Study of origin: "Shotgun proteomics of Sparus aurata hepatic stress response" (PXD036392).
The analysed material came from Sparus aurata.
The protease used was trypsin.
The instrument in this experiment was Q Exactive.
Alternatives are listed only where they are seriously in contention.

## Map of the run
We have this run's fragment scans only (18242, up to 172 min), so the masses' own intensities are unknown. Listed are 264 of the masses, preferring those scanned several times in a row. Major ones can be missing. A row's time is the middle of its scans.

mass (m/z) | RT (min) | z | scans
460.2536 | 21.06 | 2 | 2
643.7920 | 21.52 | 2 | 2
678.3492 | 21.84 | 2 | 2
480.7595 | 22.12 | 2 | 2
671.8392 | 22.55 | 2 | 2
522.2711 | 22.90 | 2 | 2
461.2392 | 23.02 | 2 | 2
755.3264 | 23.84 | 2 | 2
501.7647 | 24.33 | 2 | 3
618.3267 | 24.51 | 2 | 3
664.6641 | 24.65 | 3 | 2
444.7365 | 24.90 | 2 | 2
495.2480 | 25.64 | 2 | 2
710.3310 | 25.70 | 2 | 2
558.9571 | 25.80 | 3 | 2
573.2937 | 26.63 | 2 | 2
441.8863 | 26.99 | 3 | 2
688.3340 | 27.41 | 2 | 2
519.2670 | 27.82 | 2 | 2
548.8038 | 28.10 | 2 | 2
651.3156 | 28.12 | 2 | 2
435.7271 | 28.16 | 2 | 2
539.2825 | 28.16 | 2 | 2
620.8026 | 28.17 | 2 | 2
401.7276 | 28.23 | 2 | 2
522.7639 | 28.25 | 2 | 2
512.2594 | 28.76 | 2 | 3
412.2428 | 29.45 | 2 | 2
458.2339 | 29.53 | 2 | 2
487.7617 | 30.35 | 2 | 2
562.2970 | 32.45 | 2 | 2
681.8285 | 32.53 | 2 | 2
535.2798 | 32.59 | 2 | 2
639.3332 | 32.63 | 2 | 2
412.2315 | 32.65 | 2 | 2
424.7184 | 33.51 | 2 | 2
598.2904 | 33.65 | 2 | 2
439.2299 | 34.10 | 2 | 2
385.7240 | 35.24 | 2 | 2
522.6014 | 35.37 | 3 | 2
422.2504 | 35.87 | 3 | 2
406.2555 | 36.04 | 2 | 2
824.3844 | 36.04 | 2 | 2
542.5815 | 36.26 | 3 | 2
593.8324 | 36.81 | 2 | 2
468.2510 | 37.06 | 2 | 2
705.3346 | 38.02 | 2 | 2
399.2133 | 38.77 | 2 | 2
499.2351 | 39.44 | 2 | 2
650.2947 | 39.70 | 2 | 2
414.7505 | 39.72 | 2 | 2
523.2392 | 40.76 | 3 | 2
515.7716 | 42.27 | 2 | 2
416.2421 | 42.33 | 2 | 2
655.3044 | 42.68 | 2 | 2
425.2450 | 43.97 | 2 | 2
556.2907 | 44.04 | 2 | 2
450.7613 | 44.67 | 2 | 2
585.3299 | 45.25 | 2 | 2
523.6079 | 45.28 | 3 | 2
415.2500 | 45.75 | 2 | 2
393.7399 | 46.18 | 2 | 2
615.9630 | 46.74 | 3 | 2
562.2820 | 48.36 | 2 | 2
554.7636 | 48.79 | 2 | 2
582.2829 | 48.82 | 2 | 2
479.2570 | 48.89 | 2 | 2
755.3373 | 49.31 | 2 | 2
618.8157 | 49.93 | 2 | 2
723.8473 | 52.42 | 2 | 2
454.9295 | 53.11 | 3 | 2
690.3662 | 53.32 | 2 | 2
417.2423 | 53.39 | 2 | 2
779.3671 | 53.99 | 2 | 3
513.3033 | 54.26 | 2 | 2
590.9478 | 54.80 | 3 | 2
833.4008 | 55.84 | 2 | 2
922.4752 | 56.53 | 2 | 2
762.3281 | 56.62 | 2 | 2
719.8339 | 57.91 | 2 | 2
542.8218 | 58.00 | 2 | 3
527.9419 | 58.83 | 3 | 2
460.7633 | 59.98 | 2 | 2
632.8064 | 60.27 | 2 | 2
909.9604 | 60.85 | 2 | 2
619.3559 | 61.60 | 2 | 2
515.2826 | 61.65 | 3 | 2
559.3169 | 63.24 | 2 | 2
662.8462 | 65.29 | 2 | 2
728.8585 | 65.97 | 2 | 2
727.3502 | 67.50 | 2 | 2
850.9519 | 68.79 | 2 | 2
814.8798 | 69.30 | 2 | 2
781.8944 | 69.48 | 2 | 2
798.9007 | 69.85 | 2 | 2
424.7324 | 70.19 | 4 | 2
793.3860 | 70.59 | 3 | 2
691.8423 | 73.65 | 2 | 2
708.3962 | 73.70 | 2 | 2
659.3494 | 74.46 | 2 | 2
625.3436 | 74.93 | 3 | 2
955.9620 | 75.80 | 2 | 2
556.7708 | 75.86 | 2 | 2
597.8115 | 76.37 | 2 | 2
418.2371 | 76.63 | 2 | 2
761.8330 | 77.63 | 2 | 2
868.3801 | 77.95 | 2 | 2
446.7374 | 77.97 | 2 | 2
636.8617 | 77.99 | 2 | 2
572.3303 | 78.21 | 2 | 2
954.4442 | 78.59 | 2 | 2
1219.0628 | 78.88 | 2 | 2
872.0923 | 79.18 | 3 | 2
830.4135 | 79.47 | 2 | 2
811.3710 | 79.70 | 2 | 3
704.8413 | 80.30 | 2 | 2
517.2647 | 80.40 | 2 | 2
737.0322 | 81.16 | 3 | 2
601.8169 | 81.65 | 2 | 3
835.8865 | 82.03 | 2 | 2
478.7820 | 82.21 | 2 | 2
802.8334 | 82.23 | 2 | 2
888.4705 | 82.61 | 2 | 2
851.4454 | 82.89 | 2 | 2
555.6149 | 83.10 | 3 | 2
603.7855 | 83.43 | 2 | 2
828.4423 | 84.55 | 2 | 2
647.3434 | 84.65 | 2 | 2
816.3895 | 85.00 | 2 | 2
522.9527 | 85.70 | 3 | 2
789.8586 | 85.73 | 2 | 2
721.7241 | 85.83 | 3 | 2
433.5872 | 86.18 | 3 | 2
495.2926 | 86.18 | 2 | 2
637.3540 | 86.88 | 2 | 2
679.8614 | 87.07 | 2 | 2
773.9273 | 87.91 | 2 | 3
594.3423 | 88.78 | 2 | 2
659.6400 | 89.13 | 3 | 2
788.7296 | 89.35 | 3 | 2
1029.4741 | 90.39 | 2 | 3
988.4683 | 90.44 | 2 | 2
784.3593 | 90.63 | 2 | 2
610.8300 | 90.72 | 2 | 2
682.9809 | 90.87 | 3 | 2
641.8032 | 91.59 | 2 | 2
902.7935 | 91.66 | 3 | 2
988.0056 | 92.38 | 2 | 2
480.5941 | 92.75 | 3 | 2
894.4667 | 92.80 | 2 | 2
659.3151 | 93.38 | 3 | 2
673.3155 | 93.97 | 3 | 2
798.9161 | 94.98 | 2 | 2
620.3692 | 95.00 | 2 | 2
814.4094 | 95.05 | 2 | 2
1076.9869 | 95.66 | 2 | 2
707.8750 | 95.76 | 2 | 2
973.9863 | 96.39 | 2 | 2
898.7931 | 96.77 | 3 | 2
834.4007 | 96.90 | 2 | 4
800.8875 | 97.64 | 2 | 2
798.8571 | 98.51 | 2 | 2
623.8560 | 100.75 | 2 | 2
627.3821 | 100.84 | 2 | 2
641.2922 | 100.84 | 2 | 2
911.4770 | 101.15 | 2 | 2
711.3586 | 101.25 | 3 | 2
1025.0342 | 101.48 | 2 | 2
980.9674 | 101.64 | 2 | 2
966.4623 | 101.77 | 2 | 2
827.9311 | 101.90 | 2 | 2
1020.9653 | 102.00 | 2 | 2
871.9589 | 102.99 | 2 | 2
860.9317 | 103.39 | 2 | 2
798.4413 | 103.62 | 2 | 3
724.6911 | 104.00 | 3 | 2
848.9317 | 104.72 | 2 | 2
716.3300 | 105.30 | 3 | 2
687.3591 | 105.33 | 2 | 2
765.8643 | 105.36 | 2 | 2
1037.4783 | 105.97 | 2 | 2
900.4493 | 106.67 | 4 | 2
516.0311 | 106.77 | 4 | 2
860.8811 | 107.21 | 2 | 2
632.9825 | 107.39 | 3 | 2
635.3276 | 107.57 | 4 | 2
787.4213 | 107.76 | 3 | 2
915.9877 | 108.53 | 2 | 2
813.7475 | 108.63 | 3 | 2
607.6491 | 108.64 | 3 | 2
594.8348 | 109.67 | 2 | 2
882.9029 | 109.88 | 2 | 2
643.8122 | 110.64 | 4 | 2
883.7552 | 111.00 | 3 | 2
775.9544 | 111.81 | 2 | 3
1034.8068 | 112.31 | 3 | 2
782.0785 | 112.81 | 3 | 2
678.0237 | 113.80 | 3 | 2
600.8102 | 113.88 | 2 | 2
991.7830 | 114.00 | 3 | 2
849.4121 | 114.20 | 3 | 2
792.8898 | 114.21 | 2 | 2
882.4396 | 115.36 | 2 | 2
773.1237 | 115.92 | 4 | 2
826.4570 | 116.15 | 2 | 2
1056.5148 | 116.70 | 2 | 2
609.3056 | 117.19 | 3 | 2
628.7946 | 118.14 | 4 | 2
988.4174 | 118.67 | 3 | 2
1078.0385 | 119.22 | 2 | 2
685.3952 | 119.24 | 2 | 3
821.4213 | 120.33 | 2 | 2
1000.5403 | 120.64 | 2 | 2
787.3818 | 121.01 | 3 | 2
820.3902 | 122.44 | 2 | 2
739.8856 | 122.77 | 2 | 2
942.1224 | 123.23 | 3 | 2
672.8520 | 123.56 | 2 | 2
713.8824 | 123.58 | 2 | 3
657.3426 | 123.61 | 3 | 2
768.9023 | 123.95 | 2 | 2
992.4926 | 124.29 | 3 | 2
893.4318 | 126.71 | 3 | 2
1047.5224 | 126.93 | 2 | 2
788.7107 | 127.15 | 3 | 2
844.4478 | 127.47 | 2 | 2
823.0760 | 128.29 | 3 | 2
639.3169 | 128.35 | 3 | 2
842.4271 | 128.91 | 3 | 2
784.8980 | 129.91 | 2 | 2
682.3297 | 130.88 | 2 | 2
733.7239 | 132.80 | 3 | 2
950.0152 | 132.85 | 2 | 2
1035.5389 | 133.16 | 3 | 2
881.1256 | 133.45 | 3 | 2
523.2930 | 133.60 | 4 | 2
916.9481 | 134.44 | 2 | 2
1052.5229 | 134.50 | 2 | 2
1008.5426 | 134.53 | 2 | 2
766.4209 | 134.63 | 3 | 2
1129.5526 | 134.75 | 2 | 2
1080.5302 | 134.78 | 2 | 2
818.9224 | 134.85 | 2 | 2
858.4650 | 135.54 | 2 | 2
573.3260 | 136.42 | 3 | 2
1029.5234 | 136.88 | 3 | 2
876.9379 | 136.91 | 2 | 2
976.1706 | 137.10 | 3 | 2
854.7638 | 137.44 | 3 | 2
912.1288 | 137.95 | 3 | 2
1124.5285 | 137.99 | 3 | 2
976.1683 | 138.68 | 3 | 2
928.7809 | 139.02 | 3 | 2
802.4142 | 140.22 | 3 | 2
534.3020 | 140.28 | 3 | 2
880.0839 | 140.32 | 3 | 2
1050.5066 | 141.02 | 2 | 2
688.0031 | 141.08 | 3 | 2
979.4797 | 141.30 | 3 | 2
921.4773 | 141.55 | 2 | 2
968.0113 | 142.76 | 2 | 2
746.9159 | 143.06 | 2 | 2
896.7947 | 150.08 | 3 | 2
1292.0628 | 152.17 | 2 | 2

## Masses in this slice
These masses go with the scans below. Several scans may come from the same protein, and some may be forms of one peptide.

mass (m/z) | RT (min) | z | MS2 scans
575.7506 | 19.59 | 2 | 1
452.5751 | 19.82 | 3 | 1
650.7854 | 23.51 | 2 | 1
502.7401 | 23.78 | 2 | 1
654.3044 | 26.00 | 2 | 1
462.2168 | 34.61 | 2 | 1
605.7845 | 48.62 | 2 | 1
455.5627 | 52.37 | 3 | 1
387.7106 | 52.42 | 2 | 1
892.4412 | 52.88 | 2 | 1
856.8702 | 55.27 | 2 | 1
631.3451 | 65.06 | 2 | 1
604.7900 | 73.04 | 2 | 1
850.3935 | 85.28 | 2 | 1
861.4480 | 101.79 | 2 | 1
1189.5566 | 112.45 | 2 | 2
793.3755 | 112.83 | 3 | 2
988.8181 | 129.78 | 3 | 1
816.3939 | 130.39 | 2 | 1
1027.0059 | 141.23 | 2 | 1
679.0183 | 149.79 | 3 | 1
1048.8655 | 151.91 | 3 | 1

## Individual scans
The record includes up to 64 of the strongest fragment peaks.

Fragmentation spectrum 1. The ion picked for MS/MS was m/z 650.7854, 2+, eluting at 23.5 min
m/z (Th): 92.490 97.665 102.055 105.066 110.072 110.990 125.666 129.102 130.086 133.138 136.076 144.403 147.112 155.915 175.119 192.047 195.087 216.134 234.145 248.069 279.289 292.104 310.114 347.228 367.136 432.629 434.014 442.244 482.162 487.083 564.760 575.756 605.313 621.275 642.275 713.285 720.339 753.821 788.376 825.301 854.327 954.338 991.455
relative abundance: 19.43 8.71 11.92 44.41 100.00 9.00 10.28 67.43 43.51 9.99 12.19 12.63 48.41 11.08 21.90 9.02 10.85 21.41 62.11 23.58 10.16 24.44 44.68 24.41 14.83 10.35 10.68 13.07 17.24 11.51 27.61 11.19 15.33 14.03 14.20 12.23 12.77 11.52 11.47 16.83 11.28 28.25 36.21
Peak annotations: 147.112 (y1), 234.145 (y2), 347.228 (y3), 605.313 (y5), 720.339 (y6), 991.455 (y9), 564.760 (y10(2+)), 310.114 (b3), 367.136 (b4), 482.162 (b5), 825.301 (b8), 954.338 (b9), 129.102 (y1-18), 130.086 (y1-17), 216.134 (y2-18), 292.104 (b3-18), 642.275 (parent-17(2+)), 195.087 (internal-GH), 102.055 (imm. E), 110.072 (imm. H)
Assignment: DGHGDVDEELSK [0.99]
Protein: Adducin 3 (gamma) a (ADD3, A0A671W637)

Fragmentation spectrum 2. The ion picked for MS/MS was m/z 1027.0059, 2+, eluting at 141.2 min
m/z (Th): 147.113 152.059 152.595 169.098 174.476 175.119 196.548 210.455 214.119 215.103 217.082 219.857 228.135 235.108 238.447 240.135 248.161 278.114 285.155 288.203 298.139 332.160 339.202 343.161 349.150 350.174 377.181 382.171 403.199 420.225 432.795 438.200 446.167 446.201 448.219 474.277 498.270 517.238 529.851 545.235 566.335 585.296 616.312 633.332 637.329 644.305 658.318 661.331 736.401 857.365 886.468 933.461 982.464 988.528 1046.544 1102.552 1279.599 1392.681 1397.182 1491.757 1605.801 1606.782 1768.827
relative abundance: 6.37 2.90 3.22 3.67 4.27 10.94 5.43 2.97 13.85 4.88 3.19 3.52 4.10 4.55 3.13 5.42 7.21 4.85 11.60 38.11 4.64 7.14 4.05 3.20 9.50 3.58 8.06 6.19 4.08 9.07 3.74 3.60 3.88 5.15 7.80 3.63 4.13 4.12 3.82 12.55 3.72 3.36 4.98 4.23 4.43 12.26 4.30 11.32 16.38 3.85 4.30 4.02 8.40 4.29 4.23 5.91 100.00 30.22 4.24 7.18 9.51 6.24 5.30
Peak annotations: 175.119 (y1), 288.203 (y2), 637.329 (y5), 736.401 (y6), 982.464 (y8), 1279.599 (y11), 1392.681 (y12), 1491.757 (y13), 1605.801 (y14), 214.119 (b3), 285.155 (b4), 448.219 (b5), 661.331 (b7), 545.235 (b6-17), 644.305 (b7-17), 420.225 (a5), 633.332 (a7), 169.098 (internal-PA), 215.103 (internal-DV), 228.135 (internal-GVA), 235.108 (internal-AY), 278.114 (internal-YN), 298.139 (internal-PAE), 349.150 (internal-AYN), 377.181 (internal-YNV)
Assignment: GGVAYNVIPAEMDVSFDLR [0.99]
Protein: N-acyl-aliphatic-L-amino acid amidohydrolase (ACY1, A0A671YCV1)

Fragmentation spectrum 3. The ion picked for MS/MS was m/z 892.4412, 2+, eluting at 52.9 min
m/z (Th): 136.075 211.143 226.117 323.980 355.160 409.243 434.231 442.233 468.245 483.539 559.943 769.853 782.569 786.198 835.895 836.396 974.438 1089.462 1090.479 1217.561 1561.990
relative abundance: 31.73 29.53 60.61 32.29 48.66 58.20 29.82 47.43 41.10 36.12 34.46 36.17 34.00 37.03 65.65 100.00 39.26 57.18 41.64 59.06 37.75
Peak annotations: 409.243 (y3), 974.438 (y8), 1089.462 (y9), 1217.561 (y10), 835.895 (y14(2+)), 211.143 (b2), 468.245 (b4), 769.853 (b13(2+)), 226.117 (internal-PQ), 355.160 (internal-PQE), 136.075 (imm. Y), 836.396 (y14(2+) 13C)
Assignment: LPQEVKDDYGTEYVK [0.99]
Protein: Dehydrogenase/reductase 9 (DHRS9, A0A671UUN0)

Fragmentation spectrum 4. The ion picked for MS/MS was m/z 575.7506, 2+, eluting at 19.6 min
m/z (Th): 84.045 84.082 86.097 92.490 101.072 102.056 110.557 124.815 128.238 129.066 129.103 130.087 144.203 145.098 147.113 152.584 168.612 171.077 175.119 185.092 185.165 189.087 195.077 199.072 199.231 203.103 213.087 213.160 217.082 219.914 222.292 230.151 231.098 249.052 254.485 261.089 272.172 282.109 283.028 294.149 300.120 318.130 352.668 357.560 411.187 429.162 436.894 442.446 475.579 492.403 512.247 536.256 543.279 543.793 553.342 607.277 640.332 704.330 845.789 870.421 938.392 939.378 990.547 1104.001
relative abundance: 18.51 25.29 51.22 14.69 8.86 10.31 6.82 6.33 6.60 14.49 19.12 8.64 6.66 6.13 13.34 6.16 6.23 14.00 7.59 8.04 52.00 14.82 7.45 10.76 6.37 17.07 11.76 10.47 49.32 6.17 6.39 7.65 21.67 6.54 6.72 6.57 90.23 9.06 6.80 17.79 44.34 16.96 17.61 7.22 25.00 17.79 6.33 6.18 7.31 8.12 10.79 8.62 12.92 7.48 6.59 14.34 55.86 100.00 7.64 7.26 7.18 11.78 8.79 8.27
Peak annotations: 147.113 (y1), 294.149 (y2), 607.277 (y5), 704.330 (y6), 352.668 (y6(2+)), 217.082 (b2), 318.130 (b3), 129.103 (y1-18), 130.087 (y1-17), 230.151 (y2-64), 543.279 (y5-64), 640.332 (y6-64), 870.421 (y8-64), 199.072 (b2-18), 300.120 (b3-18), 429.162 (b4-18), 189.087 (a2), 411.187 (internal-PPTD), 84.045 (imm. E-18), 84.082 (imm. K-17), 102.056 (imm. E)
Assignment: TDTEPPTDM[Oxidation]K [0.99]
Protein: Fibronectin (FN1, A0A671XPU4)

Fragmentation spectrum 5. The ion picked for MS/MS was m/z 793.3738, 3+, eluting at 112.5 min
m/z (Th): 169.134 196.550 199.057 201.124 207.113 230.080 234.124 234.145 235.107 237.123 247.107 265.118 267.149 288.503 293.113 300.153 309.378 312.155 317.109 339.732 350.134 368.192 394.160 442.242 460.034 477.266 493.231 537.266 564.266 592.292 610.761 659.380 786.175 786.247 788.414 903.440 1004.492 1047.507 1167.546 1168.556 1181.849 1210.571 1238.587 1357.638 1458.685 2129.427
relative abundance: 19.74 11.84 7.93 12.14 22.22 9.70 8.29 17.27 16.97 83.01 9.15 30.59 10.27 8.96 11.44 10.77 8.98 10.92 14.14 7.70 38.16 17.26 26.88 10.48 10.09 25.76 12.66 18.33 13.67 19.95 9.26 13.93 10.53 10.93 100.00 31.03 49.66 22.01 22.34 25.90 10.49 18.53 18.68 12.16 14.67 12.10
Peak annotations: 234.145 (y2), 477.266 (y5), 592.292 (y6), 788.414 (y8), 903.440 (y9), 1004.492 (y10), 1167.546 (y11), 1238.587 (y12), 265.118 (b2), 394.160 (b3), 493.231 (b4), 564.266 (b5), 247.107 (b2-18), 237.123 (a2), 201.124 (internal-IS), 207.113 (internal-AY-28), 235.107 (internal-AY), 293.113 (internal-YE), 300.153 (internal-EVA), 312.155 (internal-DPV), 317.109 (internal-SDN), 1168.556 (y11 13C)
Assignment: TYEVAISDNFAYTDPVDGSVSK [0.99]
Protein: Phosphoglucomutase 1 (efcab7, A0A671W698)

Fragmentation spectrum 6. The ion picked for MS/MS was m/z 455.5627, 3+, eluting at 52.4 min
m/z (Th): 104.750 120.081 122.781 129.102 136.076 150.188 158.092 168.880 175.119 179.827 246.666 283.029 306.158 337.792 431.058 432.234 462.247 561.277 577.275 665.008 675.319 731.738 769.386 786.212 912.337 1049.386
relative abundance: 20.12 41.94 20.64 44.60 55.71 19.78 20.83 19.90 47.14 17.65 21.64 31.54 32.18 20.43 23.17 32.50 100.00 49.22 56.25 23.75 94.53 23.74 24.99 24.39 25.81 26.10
Peak annotations: 175.119 (y1), 306.158 (y2), 462.247 (y4), 577.275 (y5), 432.234 (b3), 561.277 (b4), 675.319 (b5), 158.092 (y1-17), 120.081 (imm. F)
Assignment: RQFENLDGVMR [0.99]
Protein: Formimidoyltransferase-cyclodeaminase (FTCD, A0A671YZ77)

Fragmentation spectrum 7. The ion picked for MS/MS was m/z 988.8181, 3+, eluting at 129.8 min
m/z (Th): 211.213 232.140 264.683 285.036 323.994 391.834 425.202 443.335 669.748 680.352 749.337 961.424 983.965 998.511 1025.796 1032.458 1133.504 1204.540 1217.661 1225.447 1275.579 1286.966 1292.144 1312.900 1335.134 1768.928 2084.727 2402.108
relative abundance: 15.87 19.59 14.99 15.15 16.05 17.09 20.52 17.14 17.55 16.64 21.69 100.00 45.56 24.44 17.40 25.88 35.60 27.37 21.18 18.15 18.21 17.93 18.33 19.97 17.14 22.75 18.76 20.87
Peak annotations: 232.140 (y2), 749.337 (y7), 961.424 (y9), 1032.458 (y10), 1133.504 (y11), 1204.540 (y12), 1275.579 (y13), 983.965 (y20(2+)), 998.511 (b9), 425.202 (internal-EPPT)
Assignment: VNNLLDSLEPPTEPGLAATAPDSESVDGR [0.90]
Protein: Trafficking from ER to golgi regulator (TFG, A0A671V126)

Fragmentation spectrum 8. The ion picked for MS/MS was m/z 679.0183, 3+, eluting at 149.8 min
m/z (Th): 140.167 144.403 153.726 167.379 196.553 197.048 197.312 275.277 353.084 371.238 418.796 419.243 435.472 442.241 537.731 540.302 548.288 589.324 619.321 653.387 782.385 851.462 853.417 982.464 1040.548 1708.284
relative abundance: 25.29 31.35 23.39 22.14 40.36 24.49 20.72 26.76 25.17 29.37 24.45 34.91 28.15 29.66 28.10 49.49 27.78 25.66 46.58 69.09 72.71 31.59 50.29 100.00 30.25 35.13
Peak annotations: 419.243 (y3), 548.288 (y4), 619.321 (y5), 782.385 (y6), 853.417 (y7), 982.464 (y8), 540.302 (b5), 653.387 (b6)
Assignment: PLTVEIVDSVEAYAEMLR [0.90]
Protein: Phosphoglucomutase 1 (efcab7, A0A671W698)

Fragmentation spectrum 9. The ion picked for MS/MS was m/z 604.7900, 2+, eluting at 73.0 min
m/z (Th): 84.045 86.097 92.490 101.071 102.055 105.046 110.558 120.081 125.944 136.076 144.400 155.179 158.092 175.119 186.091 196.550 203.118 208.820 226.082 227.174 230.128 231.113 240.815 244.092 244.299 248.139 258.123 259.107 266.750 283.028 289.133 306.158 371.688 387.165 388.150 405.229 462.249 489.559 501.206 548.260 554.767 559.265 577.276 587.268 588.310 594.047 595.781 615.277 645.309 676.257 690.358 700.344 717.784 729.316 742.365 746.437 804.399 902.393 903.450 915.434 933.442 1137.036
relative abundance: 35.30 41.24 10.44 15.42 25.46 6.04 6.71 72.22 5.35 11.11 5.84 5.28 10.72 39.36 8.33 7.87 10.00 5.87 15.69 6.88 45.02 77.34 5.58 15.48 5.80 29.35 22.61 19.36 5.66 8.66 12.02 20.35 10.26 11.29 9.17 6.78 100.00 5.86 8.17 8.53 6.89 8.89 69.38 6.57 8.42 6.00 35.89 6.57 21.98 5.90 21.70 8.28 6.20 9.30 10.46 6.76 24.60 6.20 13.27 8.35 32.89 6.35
Against scan 6, the neutral mass is about 156.10 Da lighter. The peaks in common include scan 6's y1, y2, y4 and y5.
Peak annotations: 175.119 (y1), 306.158 (y2), 405.229 (y3), 462.249 (y4), 577.276 (y5), 690.358 (y6), 804.399 (y7), 933.442 (y8), 158.092 (y1-17), 289.133 (y2-17), 559.265 (y5-18), 915.434 (y8-18), 258.123 (b2-18), 259.107 (b2-17), 387.165 (b3-18), 388.150 (b3-17), 501.206 (b4-18), 615.277 (b5-17), 729.316 (b6-18), 101.071 (a1), 248.139 (a2), 595.781 (parent-18(2+)), 226.082 (internal-EN-18), 244.092 (internal-EN), 84.045 (imm. E-18), 86.097 (imm. L/I), 102.055 (imm. E), 120.081 (imm. F)
Assignment: QFENLDGVMR [0.99]
Protein: Formimidoyltransferase-cyclodeaminase (FTCD, A0A671YZ77)

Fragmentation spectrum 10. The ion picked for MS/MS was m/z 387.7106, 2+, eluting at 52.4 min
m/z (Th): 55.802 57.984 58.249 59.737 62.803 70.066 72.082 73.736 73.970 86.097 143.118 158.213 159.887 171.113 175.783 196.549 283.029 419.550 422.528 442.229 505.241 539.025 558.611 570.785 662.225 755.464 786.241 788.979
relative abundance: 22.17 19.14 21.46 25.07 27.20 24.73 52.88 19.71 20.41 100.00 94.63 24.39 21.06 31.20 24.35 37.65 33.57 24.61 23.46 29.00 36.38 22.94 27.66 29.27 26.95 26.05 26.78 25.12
Peak annotations: 505.241 (y4), 171.113 (b2), 442.229 (b5), 143.118 (a2), 72.082 (imm. V), 86.097 (imm. L/I)
Assignment: GIVGDWK [0.95]
Protein: Sulfotransferase (LOC115570925, A0A671VI54)

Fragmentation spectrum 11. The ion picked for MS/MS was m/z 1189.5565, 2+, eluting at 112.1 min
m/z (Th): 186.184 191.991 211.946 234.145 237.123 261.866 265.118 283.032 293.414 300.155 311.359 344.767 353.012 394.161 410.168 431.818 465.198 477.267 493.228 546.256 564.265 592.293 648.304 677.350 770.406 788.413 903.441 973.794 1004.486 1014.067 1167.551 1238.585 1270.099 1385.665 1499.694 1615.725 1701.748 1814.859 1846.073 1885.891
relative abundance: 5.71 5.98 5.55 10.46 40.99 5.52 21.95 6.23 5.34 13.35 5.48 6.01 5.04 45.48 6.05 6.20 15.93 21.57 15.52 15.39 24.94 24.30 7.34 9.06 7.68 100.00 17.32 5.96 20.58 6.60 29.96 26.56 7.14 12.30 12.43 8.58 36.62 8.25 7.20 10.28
The same neutral mass as scan 5, in a different charge state and at about the same time. Shared peaks include scan 5's y2, y5, y6, y8, y9, y10, y11 and y12.
Peak annotations: 234.145 (y2), 477.267 (y5), 592.293 (y6), 788.413 (y8), 903.441 (y9), 1004.486 (y10), 1167.551 (y11), 1238.585 (y12), 1385.665 (y13), 1499.694 (y14), 1701.748 (y16), 1814.859 (y17), 1885.891 (y18), 265.118 (b2), 394.161 (b3), 493.228 (b4), 564.265 (b5), 677.350 (b6), 770.406 (y8-18), 546.256 (b5-18), 237.123 (a2), 300.155 (internal-EVA)
Assignment: TYEVAISDNFAYTDPVDGSVSK [0.99]
Protein: Phosphoglucomutase 1 (efcab7, A0A671W698)

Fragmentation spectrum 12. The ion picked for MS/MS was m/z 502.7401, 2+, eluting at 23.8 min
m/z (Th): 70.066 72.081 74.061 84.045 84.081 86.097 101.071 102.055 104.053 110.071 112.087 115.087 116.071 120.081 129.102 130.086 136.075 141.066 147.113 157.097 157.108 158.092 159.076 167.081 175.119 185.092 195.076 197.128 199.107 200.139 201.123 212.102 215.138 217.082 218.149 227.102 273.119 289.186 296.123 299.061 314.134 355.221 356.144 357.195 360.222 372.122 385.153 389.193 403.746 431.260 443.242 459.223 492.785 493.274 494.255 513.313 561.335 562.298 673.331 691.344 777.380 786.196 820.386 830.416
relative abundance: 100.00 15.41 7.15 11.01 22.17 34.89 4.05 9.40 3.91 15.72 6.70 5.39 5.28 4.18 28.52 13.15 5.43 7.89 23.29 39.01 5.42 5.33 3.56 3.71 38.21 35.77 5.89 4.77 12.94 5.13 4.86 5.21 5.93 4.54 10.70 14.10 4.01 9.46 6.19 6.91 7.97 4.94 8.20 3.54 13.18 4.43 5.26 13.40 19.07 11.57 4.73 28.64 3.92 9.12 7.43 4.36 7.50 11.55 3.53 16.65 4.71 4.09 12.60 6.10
Peak annotations: 147.113 (y1), 218.149 (y2), 289.186 (y3), 360.222 (y4), 431.260 (y5), 562.298 (y6), 691.344 (y7), 820.386 (y8), 459.223 (y9(2+)), 185.092 (b2), 314.134 (b3), 129.102 (y1-18), 130.086 (y1-17), 200.139 (y2-18), 201.123 (y2-17), 673.331 (y7-18), 167.081 (b2-18), 296.123 (b3-18), 157.097 (a2), 199.107 (internal-PE-28), 227.102 (internal-PE), 356.144 (internal-PEE), 70.066 (imm. P), 84.045 (imm. E-18), 84.081 (imm. K-17), 102.055 (imm. E), 104.053 (imm. M)
Assignment: SPEEMAAAAK [0.99]
Protein: NADH dehydrogenase [ubiquinone] 1 beta subcomplex subunit 8, mitochondrial (NDUFB8, A0A671XY52)

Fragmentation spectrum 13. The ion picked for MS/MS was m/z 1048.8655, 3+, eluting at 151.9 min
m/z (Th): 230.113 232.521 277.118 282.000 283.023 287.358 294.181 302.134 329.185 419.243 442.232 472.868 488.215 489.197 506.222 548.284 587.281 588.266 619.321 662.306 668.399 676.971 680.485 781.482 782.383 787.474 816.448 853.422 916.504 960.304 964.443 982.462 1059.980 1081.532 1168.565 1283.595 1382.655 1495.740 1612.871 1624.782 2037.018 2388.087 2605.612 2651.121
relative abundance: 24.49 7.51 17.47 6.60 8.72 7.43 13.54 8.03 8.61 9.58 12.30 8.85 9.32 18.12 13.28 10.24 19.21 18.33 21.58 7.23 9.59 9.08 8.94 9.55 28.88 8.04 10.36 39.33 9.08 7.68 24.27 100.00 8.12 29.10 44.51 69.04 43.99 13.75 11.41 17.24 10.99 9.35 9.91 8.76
Compared with scan 8, this peptide measures about 1109.54 Da heavier. The peaks in common include that scan's y3, y4, y5, y6 and y7.
Peak annotations: 419.243 (y3), 548.284 (y4), 619.321 (y5), 782.383 (y6), 853.422 (y7), 1081.532 (y9), 1168.565 (y10), 1283.595 (y11), 1382.655 (y12), 1495.740 (y13), 1624.782 (y14), 230.113 (b2), 506.222 (b4), 488.215 (b4-18), 489.197 (b4-17), 587.281 (b5-18), 588.266 (b5-17), 964.443 (b8-18), 277.118 (internal-FE), 302.134 (internal-VDS)
Assignment: QTFEVETFKPLTVEIVDSVEAYAEMLR [0.99]
Protein: Phosphoglucomutase 1 (efcab7, A0A671W698)

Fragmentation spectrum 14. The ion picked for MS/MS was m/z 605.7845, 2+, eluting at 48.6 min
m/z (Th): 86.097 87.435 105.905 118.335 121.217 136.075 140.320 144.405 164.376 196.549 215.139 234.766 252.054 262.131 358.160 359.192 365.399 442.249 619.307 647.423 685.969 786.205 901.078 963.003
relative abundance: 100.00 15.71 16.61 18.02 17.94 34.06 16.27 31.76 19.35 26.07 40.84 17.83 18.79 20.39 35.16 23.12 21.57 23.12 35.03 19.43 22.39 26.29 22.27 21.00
Peak annotations: 359.192 (y3), 619.307 (y5), 358.160 (b3), 215.139 (a2), 86.097 (imm. L/I), 136.075 (imm. Y)
Assignment: LEDYAPYPDK [0.90]
Protein: NADH dehydrogenase [ubiquinone] 1 beta subcomplex subunit 8, mitochondrial (NDUFB8, A0A671XY52)

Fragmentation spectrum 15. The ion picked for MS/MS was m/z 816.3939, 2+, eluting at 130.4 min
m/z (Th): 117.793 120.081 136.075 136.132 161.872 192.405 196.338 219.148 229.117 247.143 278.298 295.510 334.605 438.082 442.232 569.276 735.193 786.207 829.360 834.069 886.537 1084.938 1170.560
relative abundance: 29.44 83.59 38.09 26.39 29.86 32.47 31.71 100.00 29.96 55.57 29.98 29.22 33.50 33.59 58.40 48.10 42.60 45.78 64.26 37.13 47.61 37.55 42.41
Peak annotations: 569.276 (y4), 829.360 (y6), 1170.560 (y9), 247.143 (b2), 219.148 (a2), 229.117 (internal-LD), 120.081 (imm. F), 136.075 (imm. Y)
Assignment: VFSAGLDIMEMYQK [0.90]
Protein: Enoyl-CoA delta isomerase 1, mitochondrial (ECI1, A0A671XLA6)

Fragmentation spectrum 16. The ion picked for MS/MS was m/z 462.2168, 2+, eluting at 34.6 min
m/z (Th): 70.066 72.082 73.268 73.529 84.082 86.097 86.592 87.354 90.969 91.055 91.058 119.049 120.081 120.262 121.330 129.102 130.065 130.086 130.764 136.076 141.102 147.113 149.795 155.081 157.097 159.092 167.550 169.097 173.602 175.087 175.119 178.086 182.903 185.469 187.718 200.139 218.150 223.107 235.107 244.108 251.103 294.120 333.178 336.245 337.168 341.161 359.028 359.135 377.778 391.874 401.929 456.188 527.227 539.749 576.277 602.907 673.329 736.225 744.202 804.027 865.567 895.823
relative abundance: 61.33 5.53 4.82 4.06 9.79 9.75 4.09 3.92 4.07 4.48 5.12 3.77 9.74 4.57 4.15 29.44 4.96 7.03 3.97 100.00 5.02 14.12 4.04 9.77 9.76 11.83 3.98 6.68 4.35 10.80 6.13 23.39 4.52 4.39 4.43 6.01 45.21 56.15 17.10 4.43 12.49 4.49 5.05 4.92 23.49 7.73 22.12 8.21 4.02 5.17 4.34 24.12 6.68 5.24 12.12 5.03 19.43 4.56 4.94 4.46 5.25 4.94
Peak annotations: 147.113 (y1), 218.150 (y2), 333.178 (y3), 576.277 (y5), 673.329 (y6), 337.168 (y6(2+)), 251.103 (b2), 129.102 (y1-18), 130.086 (y1-17), 200.139 (y2-18), 223.107 (a2), 155.081 (internal-PG), 244.108 (internal-GW), 341.161 (internal-PGW), 359.135 (internal-GWD), 456.188 (internal-PGWD), 527.227 (internal-PGWDA), 70.066 (imm. P), 84.082 (imm. K-17), 136.076 (imm. Y), 159.092 (imm. W)
Assignment: YSPGWDAK [0.99]
Protein: Dehydrogenase/reductase 9 (DHRS9, A0A671UUN0)

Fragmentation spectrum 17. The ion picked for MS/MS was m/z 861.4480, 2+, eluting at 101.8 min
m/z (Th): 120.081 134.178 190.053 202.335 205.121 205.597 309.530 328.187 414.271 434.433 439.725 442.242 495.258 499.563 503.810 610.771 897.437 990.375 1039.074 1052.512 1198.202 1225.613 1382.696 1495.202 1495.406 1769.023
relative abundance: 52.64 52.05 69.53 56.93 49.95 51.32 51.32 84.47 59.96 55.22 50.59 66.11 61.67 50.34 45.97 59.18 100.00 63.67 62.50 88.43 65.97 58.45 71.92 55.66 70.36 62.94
Peak annotations: 495.258 (y4), 1052.512 (y10), 328.187 (b3)
Assignment: VLDVATAAAVNMAGQYK [0.60]
Protein: Adducin 3 (gamma) a (ADD3, A0A671W637), if the peptide is right

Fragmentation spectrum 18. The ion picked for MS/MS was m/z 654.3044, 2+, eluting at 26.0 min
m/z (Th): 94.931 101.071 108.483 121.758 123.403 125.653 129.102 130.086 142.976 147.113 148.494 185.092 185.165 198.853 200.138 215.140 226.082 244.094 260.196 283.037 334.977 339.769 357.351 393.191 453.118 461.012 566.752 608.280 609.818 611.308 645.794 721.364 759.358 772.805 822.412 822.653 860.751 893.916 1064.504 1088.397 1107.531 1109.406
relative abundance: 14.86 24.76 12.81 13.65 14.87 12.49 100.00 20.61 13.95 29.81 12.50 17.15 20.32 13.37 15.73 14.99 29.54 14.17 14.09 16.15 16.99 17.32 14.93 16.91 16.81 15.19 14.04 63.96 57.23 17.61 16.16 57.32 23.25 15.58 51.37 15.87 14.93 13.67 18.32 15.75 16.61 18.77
Peak annotations: 393.191 (y3), 608.280 (y5), 721.364 (y6), 822.412 (y7), 1064.504 (y9), 244.094 (b2), 226.082 (b2-18), 101.071 (a1), 645.794 (parent-17(2+))
Assignment: QDNQTLSQSMR [0.99]
Protein: Vesicle transport protein USE1 (USE1, A0A671YSC5)

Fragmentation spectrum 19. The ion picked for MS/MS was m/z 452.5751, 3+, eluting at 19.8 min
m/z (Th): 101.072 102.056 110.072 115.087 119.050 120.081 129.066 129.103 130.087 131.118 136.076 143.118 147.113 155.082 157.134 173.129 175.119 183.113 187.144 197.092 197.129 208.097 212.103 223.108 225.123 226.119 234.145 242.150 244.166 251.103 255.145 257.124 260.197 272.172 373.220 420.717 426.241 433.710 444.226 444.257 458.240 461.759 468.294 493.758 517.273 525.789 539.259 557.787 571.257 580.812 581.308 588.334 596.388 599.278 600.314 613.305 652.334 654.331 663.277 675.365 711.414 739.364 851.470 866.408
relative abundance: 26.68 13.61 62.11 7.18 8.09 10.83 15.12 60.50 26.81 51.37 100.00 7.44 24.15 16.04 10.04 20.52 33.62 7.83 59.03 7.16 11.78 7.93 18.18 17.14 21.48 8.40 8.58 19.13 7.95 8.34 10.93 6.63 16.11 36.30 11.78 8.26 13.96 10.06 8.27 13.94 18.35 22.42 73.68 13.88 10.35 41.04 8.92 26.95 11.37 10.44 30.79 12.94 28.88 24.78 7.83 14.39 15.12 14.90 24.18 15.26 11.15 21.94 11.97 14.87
Peak annotations: 175.119 (y1), 272.172 (y2), 468.294 (y4), 596.388 (y5), 711.414 (y6), 458.240 (y8(2+)), 493.758 (y9(2+)), 557.787 (y11(2+)), 242.150 (b2), 255.145 (y2-17), 851.470 (y8-64), 426.241 (y8-64(2+)), 461.759 (y9-64(2+)), 525.789 (y11-64(2+)), 613.305 (y12-17(2+)), 225.123 (b2-17), 581.308 (b7-64), 257.124 (internal-QGA), 101.072 (imm. Q)
Assignment: IQGAAGM[Oxidation]DKPVPR [0.99]
Protein: Si:dkey-283j8.1 (A0A671X802)

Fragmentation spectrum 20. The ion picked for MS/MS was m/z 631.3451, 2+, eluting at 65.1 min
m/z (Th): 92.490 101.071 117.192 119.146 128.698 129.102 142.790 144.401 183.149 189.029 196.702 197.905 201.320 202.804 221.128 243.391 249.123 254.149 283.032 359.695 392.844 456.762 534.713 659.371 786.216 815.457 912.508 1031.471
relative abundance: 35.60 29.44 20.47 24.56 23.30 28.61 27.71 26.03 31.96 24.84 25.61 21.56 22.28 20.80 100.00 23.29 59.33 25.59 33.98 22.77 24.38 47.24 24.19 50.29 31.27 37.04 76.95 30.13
Peak annotations: 659.371 (y6), 815.457 (y8), 912.508 (y9), 456.762 (y9(2+)), 249.123 (b2), 129.102 (y1-18), 221.128 (a2), 254.149 (internal-PGV), 101.071 (imm. Q)
Assignment: TFTPGVAAQLEK [0.90]
Protein: Small nuclear ribonucleoprotein polypeptide A' (SNRPA1, A0A671UBW3)

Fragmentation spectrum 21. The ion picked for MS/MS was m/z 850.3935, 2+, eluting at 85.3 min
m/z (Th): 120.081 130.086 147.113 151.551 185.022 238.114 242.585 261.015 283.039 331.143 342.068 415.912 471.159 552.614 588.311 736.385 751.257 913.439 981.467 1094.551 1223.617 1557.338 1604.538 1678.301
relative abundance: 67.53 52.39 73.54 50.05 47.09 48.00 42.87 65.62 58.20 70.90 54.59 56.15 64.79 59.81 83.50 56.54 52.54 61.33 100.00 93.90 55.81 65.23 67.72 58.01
Peak annotations: 147.113 (y1), 588.311 (y5), 981.467 (y8), 1094.551 (y9), 331.143 (b3), 130.086 (y1-17)
Assignment: AMQM[Oxidation]QLYETPTGWK [0.90]
Protein: Phosphoglucomutase 1 (efcab7, A0A671W698)

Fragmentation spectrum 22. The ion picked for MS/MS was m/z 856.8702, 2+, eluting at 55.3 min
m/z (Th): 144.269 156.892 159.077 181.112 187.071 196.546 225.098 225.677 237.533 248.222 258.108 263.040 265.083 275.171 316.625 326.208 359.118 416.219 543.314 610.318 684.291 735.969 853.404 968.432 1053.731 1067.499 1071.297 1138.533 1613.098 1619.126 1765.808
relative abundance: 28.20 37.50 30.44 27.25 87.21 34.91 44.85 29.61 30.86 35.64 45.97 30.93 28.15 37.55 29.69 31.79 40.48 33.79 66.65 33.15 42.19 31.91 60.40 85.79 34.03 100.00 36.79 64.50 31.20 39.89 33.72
Peak annotations: 275.171 (y3), 610.318 (y6), 853.404 (y9), 968.432 (y10), 1067.499 (y11), 1138.533 (y12), 187.071 (b2), 258.108 (b3), 159.077 (a2), 359.118 (internal-DGGE)
Assignment: GEADAMAVDGGEAYTAGK [0.90]
Protein: Serotransferrin (Tf, F2YLA1)

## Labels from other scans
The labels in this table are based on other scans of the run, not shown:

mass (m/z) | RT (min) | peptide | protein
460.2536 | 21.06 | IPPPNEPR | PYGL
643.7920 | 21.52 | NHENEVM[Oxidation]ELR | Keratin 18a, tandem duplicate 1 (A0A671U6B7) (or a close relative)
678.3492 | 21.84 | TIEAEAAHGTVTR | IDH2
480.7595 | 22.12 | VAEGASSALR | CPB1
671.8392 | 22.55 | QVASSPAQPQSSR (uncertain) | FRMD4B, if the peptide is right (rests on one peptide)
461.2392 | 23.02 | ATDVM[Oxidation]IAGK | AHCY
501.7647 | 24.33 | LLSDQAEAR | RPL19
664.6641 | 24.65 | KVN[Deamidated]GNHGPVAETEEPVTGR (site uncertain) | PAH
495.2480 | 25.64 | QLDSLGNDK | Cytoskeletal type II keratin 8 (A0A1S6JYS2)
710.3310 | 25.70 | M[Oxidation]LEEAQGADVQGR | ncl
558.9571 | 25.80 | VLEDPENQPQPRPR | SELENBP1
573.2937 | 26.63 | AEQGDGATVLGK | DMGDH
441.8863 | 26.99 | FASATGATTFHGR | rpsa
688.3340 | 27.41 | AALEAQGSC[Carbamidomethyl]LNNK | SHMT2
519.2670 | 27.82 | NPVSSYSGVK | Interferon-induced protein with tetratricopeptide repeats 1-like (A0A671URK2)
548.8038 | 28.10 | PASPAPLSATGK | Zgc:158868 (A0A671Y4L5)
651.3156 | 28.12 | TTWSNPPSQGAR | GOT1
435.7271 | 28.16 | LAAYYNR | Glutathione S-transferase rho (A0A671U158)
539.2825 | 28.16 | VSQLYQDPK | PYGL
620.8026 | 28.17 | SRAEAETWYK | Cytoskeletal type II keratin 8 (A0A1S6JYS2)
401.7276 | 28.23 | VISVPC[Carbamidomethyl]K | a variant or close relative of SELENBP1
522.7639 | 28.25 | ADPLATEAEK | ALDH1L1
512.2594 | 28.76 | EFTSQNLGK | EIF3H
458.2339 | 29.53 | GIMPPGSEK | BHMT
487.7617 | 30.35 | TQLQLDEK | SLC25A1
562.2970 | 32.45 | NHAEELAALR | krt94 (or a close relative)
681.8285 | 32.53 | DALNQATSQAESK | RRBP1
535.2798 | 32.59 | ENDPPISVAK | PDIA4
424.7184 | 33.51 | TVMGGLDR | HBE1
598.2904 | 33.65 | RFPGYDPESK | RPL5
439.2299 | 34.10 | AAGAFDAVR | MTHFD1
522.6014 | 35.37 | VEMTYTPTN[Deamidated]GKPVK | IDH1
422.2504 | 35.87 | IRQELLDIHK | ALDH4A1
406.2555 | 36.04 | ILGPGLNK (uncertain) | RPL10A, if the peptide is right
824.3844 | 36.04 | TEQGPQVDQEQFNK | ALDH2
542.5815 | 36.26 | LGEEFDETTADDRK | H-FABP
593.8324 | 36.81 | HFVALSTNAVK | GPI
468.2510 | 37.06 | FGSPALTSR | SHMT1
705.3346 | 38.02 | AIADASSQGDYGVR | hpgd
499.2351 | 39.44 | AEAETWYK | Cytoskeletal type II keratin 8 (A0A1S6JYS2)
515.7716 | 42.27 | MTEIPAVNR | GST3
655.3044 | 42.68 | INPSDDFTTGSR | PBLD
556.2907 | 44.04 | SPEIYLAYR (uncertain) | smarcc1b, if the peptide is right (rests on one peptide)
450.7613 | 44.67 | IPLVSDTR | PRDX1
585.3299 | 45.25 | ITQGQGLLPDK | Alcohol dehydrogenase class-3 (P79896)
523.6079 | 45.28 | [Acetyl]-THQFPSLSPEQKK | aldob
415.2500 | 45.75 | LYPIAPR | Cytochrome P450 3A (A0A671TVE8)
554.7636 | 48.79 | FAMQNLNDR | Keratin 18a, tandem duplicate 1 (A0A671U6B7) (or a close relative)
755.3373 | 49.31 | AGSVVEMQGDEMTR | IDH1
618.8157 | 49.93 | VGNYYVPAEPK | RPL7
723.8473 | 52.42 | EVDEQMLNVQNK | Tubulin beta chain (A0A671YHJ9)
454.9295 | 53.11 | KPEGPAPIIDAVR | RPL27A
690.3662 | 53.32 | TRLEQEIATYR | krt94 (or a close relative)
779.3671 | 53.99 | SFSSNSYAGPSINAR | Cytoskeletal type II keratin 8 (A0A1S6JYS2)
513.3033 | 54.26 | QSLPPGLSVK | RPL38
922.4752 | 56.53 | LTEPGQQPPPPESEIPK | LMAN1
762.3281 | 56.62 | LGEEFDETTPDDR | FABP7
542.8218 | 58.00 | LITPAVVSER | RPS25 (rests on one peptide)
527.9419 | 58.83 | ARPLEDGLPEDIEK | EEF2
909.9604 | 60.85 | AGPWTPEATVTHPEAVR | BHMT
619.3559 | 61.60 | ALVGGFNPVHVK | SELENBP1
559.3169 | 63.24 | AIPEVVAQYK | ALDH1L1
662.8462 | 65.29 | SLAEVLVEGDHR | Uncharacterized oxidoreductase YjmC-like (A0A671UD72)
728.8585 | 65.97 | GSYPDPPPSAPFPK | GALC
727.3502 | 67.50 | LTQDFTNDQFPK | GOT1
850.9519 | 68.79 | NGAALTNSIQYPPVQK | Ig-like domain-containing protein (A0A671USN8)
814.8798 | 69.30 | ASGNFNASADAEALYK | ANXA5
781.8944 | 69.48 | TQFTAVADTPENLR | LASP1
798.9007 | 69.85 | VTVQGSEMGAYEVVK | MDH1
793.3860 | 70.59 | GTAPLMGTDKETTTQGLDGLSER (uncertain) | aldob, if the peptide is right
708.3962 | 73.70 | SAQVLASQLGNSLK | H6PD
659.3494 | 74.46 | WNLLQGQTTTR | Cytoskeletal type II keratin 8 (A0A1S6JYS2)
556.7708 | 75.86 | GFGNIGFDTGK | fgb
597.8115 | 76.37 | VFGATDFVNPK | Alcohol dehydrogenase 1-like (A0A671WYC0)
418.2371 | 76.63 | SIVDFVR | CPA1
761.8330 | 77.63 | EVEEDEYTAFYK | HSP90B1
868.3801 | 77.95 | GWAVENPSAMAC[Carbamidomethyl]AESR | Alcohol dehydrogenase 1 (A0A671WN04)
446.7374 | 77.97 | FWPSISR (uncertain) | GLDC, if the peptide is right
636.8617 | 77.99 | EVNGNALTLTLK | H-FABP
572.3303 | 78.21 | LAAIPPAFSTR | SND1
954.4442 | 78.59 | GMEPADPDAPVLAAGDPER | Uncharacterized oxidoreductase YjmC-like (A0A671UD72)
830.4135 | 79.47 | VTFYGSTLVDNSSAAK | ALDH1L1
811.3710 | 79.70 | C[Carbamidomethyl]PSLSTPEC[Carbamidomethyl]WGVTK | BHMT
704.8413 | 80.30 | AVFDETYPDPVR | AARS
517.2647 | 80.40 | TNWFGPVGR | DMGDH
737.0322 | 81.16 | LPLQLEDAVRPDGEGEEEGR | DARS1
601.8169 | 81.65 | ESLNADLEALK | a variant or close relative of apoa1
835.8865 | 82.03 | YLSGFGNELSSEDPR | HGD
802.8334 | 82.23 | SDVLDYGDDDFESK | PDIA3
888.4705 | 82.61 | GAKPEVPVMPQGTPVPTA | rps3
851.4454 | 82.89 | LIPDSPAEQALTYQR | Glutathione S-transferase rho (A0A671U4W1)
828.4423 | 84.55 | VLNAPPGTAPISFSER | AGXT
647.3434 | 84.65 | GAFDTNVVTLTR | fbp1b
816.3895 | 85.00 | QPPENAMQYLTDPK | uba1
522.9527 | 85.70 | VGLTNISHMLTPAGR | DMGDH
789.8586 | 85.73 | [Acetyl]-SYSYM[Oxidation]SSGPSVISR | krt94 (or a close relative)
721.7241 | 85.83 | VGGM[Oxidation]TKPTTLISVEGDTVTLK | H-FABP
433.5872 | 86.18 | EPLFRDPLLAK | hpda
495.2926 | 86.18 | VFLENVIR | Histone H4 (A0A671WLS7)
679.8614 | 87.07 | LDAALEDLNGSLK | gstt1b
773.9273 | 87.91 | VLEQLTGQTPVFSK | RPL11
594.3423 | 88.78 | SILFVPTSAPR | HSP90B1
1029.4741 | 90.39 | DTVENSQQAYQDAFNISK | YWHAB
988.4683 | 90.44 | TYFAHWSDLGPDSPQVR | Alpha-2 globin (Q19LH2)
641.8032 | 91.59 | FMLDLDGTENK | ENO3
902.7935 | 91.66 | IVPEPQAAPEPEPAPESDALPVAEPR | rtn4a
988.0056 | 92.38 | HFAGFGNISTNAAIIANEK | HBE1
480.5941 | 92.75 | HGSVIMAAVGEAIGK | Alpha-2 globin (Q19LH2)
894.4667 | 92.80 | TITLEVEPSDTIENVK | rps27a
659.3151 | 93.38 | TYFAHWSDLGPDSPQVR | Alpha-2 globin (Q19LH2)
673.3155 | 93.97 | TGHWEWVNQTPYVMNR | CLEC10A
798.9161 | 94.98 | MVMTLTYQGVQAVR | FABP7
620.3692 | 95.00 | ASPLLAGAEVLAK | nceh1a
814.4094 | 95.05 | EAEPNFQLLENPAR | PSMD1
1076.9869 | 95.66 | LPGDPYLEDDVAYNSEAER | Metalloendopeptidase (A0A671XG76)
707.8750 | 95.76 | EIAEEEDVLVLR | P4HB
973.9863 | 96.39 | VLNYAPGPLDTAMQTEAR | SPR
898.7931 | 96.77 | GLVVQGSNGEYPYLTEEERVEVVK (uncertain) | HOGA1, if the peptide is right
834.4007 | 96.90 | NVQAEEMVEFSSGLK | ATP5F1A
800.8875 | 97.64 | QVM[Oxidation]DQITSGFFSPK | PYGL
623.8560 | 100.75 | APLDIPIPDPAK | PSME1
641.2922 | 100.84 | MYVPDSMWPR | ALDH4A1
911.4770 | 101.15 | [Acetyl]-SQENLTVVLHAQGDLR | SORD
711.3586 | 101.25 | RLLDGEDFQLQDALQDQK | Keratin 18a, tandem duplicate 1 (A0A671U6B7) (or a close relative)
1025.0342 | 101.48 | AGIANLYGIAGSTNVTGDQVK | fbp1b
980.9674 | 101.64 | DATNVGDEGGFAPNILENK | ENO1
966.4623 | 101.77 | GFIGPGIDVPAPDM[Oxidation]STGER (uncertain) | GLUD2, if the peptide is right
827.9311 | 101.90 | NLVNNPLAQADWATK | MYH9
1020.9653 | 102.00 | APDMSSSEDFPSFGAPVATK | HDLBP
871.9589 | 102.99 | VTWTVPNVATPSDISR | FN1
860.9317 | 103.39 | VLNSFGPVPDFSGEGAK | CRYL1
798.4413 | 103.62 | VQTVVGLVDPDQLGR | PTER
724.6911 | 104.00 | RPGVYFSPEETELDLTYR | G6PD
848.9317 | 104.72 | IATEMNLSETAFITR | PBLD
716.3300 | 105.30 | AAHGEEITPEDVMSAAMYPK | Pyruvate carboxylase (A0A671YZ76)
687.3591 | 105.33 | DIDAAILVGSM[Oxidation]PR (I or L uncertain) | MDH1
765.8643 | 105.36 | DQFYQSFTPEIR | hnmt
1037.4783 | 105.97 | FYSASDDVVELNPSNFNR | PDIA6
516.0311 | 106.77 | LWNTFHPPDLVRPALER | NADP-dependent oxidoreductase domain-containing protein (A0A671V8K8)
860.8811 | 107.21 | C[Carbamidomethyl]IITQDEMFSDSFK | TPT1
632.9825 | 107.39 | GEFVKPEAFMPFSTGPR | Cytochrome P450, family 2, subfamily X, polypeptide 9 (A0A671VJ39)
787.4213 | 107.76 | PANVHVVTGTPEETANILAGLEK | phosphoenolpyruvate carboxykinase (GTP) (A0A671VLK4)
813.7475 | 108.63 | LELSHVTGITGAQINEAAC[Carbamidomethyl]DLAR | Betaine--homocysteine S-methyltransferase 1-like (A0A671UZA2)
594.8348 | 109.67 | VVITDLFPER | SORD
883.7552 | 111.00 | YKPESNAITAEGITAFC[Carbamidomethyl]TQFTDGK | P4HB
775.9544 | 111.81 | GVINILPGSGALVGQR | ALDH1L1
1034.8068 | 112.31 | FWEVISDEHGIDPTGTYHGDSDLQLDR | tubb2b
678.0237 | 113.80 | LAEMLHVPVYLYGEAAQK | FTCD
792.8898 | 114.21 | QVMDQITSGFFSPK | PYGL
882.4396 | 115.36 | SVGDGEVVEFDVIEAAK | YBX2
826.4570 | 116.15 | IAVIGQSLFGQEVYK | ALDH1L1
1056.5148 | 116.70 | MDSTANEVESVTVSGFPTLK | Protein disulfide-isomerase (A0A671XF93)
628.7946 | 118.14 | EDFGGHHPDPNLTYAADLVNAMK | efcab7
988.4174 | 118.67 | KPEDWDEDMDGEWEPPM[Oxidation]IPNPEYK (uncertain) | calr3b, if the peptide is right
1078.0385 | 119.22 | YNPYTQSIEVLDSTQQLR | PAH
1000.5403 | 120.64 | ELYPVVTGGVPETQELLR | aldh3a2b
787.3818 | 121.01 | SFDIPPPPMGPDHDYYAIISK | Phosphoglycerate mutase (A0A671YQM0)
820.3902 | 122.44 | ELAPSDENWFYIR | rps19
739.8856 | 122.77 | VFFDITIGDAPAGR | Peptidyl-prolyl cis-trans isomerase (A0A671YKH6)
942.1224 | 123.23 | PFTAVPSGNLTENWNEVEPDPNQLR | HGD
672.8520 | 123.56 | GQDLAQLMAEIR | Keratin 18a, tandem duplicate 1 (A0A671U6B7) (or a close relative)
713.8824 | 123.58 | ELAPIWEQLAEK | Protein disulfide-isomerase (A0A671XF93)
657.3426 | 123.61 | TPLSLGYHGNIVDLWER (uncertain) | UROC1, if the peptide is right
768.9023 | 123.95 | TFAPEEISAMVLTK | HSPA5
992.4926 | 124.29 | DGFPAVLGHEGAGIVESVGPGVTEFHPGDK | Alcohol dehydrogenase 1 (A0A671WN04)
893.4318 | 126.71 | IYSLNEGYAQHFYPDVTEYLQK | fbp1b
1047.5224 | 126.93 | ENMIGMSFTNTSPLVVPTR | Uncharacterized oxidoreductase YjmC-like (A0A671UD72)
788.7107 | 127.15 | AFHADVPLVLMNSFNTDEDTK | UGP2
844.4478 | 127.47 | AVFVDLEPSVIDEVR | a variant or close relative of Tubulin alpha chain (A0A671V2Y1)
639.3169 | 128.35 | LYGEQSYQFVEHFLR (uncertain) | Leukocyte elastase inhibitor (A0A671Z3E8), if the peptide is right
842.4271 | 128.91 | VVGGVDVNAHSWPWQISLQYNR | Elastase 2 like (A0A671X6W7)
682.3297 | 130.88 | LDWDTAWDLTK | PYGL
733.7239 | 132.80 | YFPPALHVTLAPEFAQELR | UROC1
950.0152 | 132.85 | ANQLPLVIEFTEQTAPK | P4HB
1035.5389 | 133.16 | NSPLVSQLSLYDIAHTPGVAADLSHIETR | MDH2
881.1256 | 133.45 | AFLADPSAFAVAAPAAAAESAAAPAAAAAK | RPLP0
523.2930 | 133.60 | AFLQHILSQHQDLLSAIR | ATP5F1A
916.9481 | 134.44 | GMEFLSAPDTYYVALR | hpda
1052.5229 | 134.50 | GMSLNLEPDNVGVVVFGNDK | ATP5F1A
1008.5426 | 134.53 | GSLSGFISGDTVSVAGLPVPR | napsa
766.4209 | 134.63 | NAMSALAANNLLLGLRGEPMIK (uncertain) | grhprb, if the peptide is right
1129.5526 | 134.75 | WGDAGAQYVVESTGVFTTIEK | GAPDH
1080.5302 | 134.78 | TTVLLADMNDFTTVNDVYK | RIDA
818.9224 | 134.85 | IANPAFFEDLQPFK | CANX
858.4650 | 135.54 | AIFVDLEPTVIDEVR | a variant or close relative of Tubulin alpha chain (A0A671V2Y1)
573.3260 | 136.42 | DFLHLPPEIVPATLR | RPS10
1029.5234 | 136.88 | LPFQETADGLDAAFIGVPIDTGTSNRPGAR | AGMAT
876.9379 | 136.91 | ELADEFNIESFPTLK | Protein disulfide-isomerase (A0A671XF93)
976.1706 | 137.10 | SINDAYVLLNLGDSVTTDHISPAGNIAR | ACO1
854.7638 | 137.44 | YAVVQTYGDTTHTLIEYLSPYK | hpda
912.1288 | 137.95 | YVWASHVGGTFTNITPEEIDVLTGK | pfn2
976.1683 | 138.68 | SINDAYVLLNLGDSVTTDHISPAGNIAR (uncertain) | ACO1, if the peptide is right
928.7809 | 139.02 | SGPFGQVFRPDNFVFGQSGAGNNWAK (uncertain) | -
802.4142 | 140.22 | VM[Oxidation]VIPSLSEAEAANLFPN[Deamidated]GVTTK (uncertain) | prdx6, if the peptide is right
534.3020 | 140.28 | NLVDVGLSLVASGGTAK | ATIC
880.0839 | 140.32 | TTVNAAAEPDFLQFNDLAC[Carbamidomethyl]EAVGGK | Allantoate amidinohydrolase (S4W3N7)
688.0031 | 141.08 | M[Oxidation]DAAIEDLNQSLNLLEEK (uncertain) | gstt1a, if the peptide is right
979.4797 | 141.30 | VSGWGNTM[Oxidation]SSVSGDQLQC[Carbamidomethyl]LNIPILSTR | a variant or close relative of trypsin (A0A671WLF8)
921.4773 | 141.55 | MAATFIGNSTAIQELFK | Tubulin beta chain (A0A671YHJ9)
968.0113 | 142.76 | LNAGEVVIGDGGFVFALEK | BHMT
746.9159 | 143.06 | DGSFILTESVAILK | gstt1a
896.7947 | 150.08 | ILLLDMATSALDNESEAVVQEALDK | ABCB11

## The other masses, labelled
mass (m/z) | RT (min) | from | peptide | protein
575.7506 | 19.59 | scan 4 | TDTEPPTDM[Oxidation]K | FN1
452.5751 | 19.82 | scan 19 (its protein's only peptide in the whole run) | IQGAAGM[Oxidation]DKPVPR | Si:dkey-283j8.1 (A0A671X802) (rests on one peptide)
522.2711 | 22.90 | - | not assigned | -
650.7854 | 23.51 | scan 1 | DGHGDVDEELSK | ADD3
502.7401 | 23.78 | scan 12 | SPEEMAAAAK | NDUFB8
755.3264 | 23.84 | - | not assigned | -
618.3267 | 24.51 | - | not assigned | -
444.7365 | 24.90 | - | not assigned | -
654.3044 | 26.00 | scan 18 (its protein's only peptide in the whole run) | QDNQTLSQSMR | USE1 (rests on one peptide)
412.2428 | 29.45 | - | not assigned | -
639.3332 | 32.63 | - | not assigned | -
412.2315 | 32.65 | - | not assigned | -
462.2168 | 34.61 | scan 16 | YSPGWDAK | DHRS9
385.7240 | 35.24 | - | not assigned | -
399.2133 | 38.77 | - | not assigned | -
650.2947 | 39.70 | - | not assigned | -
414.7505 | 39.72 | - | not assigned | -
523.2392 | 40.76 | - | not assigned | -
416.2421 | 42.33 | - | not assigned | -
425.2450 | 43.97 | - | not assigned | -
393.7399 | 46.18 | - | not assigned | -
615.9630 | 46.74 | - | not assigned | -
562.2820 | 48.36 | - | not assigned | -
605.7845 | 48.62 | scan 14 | LEDYAPYPDK | NDUFB8
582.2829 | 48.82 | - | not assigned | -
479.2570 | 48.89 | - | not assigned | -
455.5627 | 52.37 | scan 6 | RQFENLDGVMR | FTCD
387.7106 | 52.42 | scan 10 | GIVGDWK | Sulfotransferase (A0A671VI54)
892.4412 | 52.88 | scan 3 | LPQEVKDDYGTEYVK | DHRS9
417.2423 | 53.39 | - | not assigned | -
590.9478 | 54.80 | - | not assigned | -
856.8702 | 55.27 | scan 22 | GEADAMAVDGGEAYTAGK | Serotransferrin (F2YLA1)
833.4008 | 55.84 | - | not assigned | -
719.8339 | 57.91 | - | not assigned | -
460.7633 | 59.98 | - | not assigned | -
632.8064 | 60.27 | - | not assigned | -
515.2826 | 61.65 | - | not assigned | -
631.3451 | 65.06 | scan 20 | TFTPGVAAQLEK | SNRPA1
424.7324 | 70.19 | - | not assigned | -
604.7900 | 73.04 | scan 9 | QFENLDGVMR | FTCD
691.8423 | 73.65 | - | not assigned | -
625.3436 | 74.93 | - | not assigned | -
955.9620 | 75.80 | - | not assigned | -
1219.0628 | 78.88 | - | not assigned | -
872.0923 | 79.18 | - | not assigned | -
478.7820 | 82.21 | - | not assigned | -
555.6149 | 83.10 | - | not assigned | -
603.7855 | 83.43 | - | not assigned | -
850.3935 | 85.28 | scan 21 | AMQM[Oxidation]QLYETPTGWK | efcab7
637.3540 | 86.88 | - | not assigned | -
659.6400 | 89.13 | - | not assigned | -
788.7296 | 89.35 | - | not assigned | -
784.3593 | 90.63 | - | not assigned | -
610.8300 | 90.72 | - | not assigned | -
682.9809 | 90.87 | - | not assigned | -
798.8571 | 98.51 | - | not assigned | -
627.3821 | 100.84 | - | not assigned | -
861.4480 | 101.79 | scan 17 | VLDVATAAAVNMAGQYK (uncertain) | ADD3, if the peptide is right
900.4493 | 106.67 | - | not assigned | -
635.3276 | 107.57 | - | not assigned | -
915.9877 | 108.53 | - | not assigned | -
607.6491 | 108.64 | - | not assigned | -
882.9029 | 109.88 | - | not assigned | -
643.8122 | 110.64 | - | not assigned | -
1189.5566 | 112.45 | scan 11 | TYEVAISDNFAYTDPVDGSVSK | efcab7
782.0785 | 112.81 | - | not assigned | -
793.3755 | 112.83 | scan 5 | TYEVAISDNFAYTDPVDGSVSK | efcab7
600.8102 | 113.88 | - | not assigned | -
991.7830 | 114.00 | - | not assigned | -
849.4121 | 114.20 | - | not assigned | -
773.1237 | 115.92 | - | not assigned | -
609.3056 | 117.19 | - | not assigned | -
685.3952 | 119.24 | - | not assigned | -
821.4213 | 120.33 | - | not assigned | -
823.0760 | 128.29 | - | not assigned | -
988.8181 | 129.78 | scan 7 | VNNLLDSLEPPTEPGLAATAPDSESVDGR | TFG
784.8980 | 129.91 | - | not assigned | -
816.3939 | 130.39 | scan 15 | VFSAGLDIMEMYQK | ECI1
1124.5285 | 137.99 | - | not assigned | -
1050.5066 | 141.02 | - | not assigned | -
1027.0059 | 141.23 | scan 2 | GGVAYNVIPAEMDVSFDLR | ACY1
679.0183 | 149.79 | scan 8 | PLTVEIVDSVEAYAEMLR | efcab7
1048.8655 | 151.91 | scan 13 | QTFEVETFKPLTVEIVDSVEAYAEMLR | efcab7
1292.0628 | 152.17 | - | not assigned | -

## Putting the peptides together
- Scans 3 and 16: 2 peptides of Dehydrogenase/reductase 9 (DHRS9, A0A671UUN0). These scans cover residues 230-244 and 282-289 of its 319 residues.
- Scans 5, 8, 11, 13 and 21: 4 peptides of Phosphoglucomutase 1 (efcab7, A0A671W698). These scans cover residues 233-259, 406-419 and 524-545 of its 621 residues.
- Scans 6 and 9: 2 peptides of Formimidoyltransferase-cyclodeaminase (FTCD, A0A671YZ77). These scans cover residues 381-391 of its 539 residues.
- Scans 12 and 14: 2 peptides of NADH dehydrogenase [ubiquinone] 1 beta subcomplex subunit 8, mitochondrial (NDUFB8, A0A671XY52). These scans cover residues 60-69 and 75-84 of its 202 residues.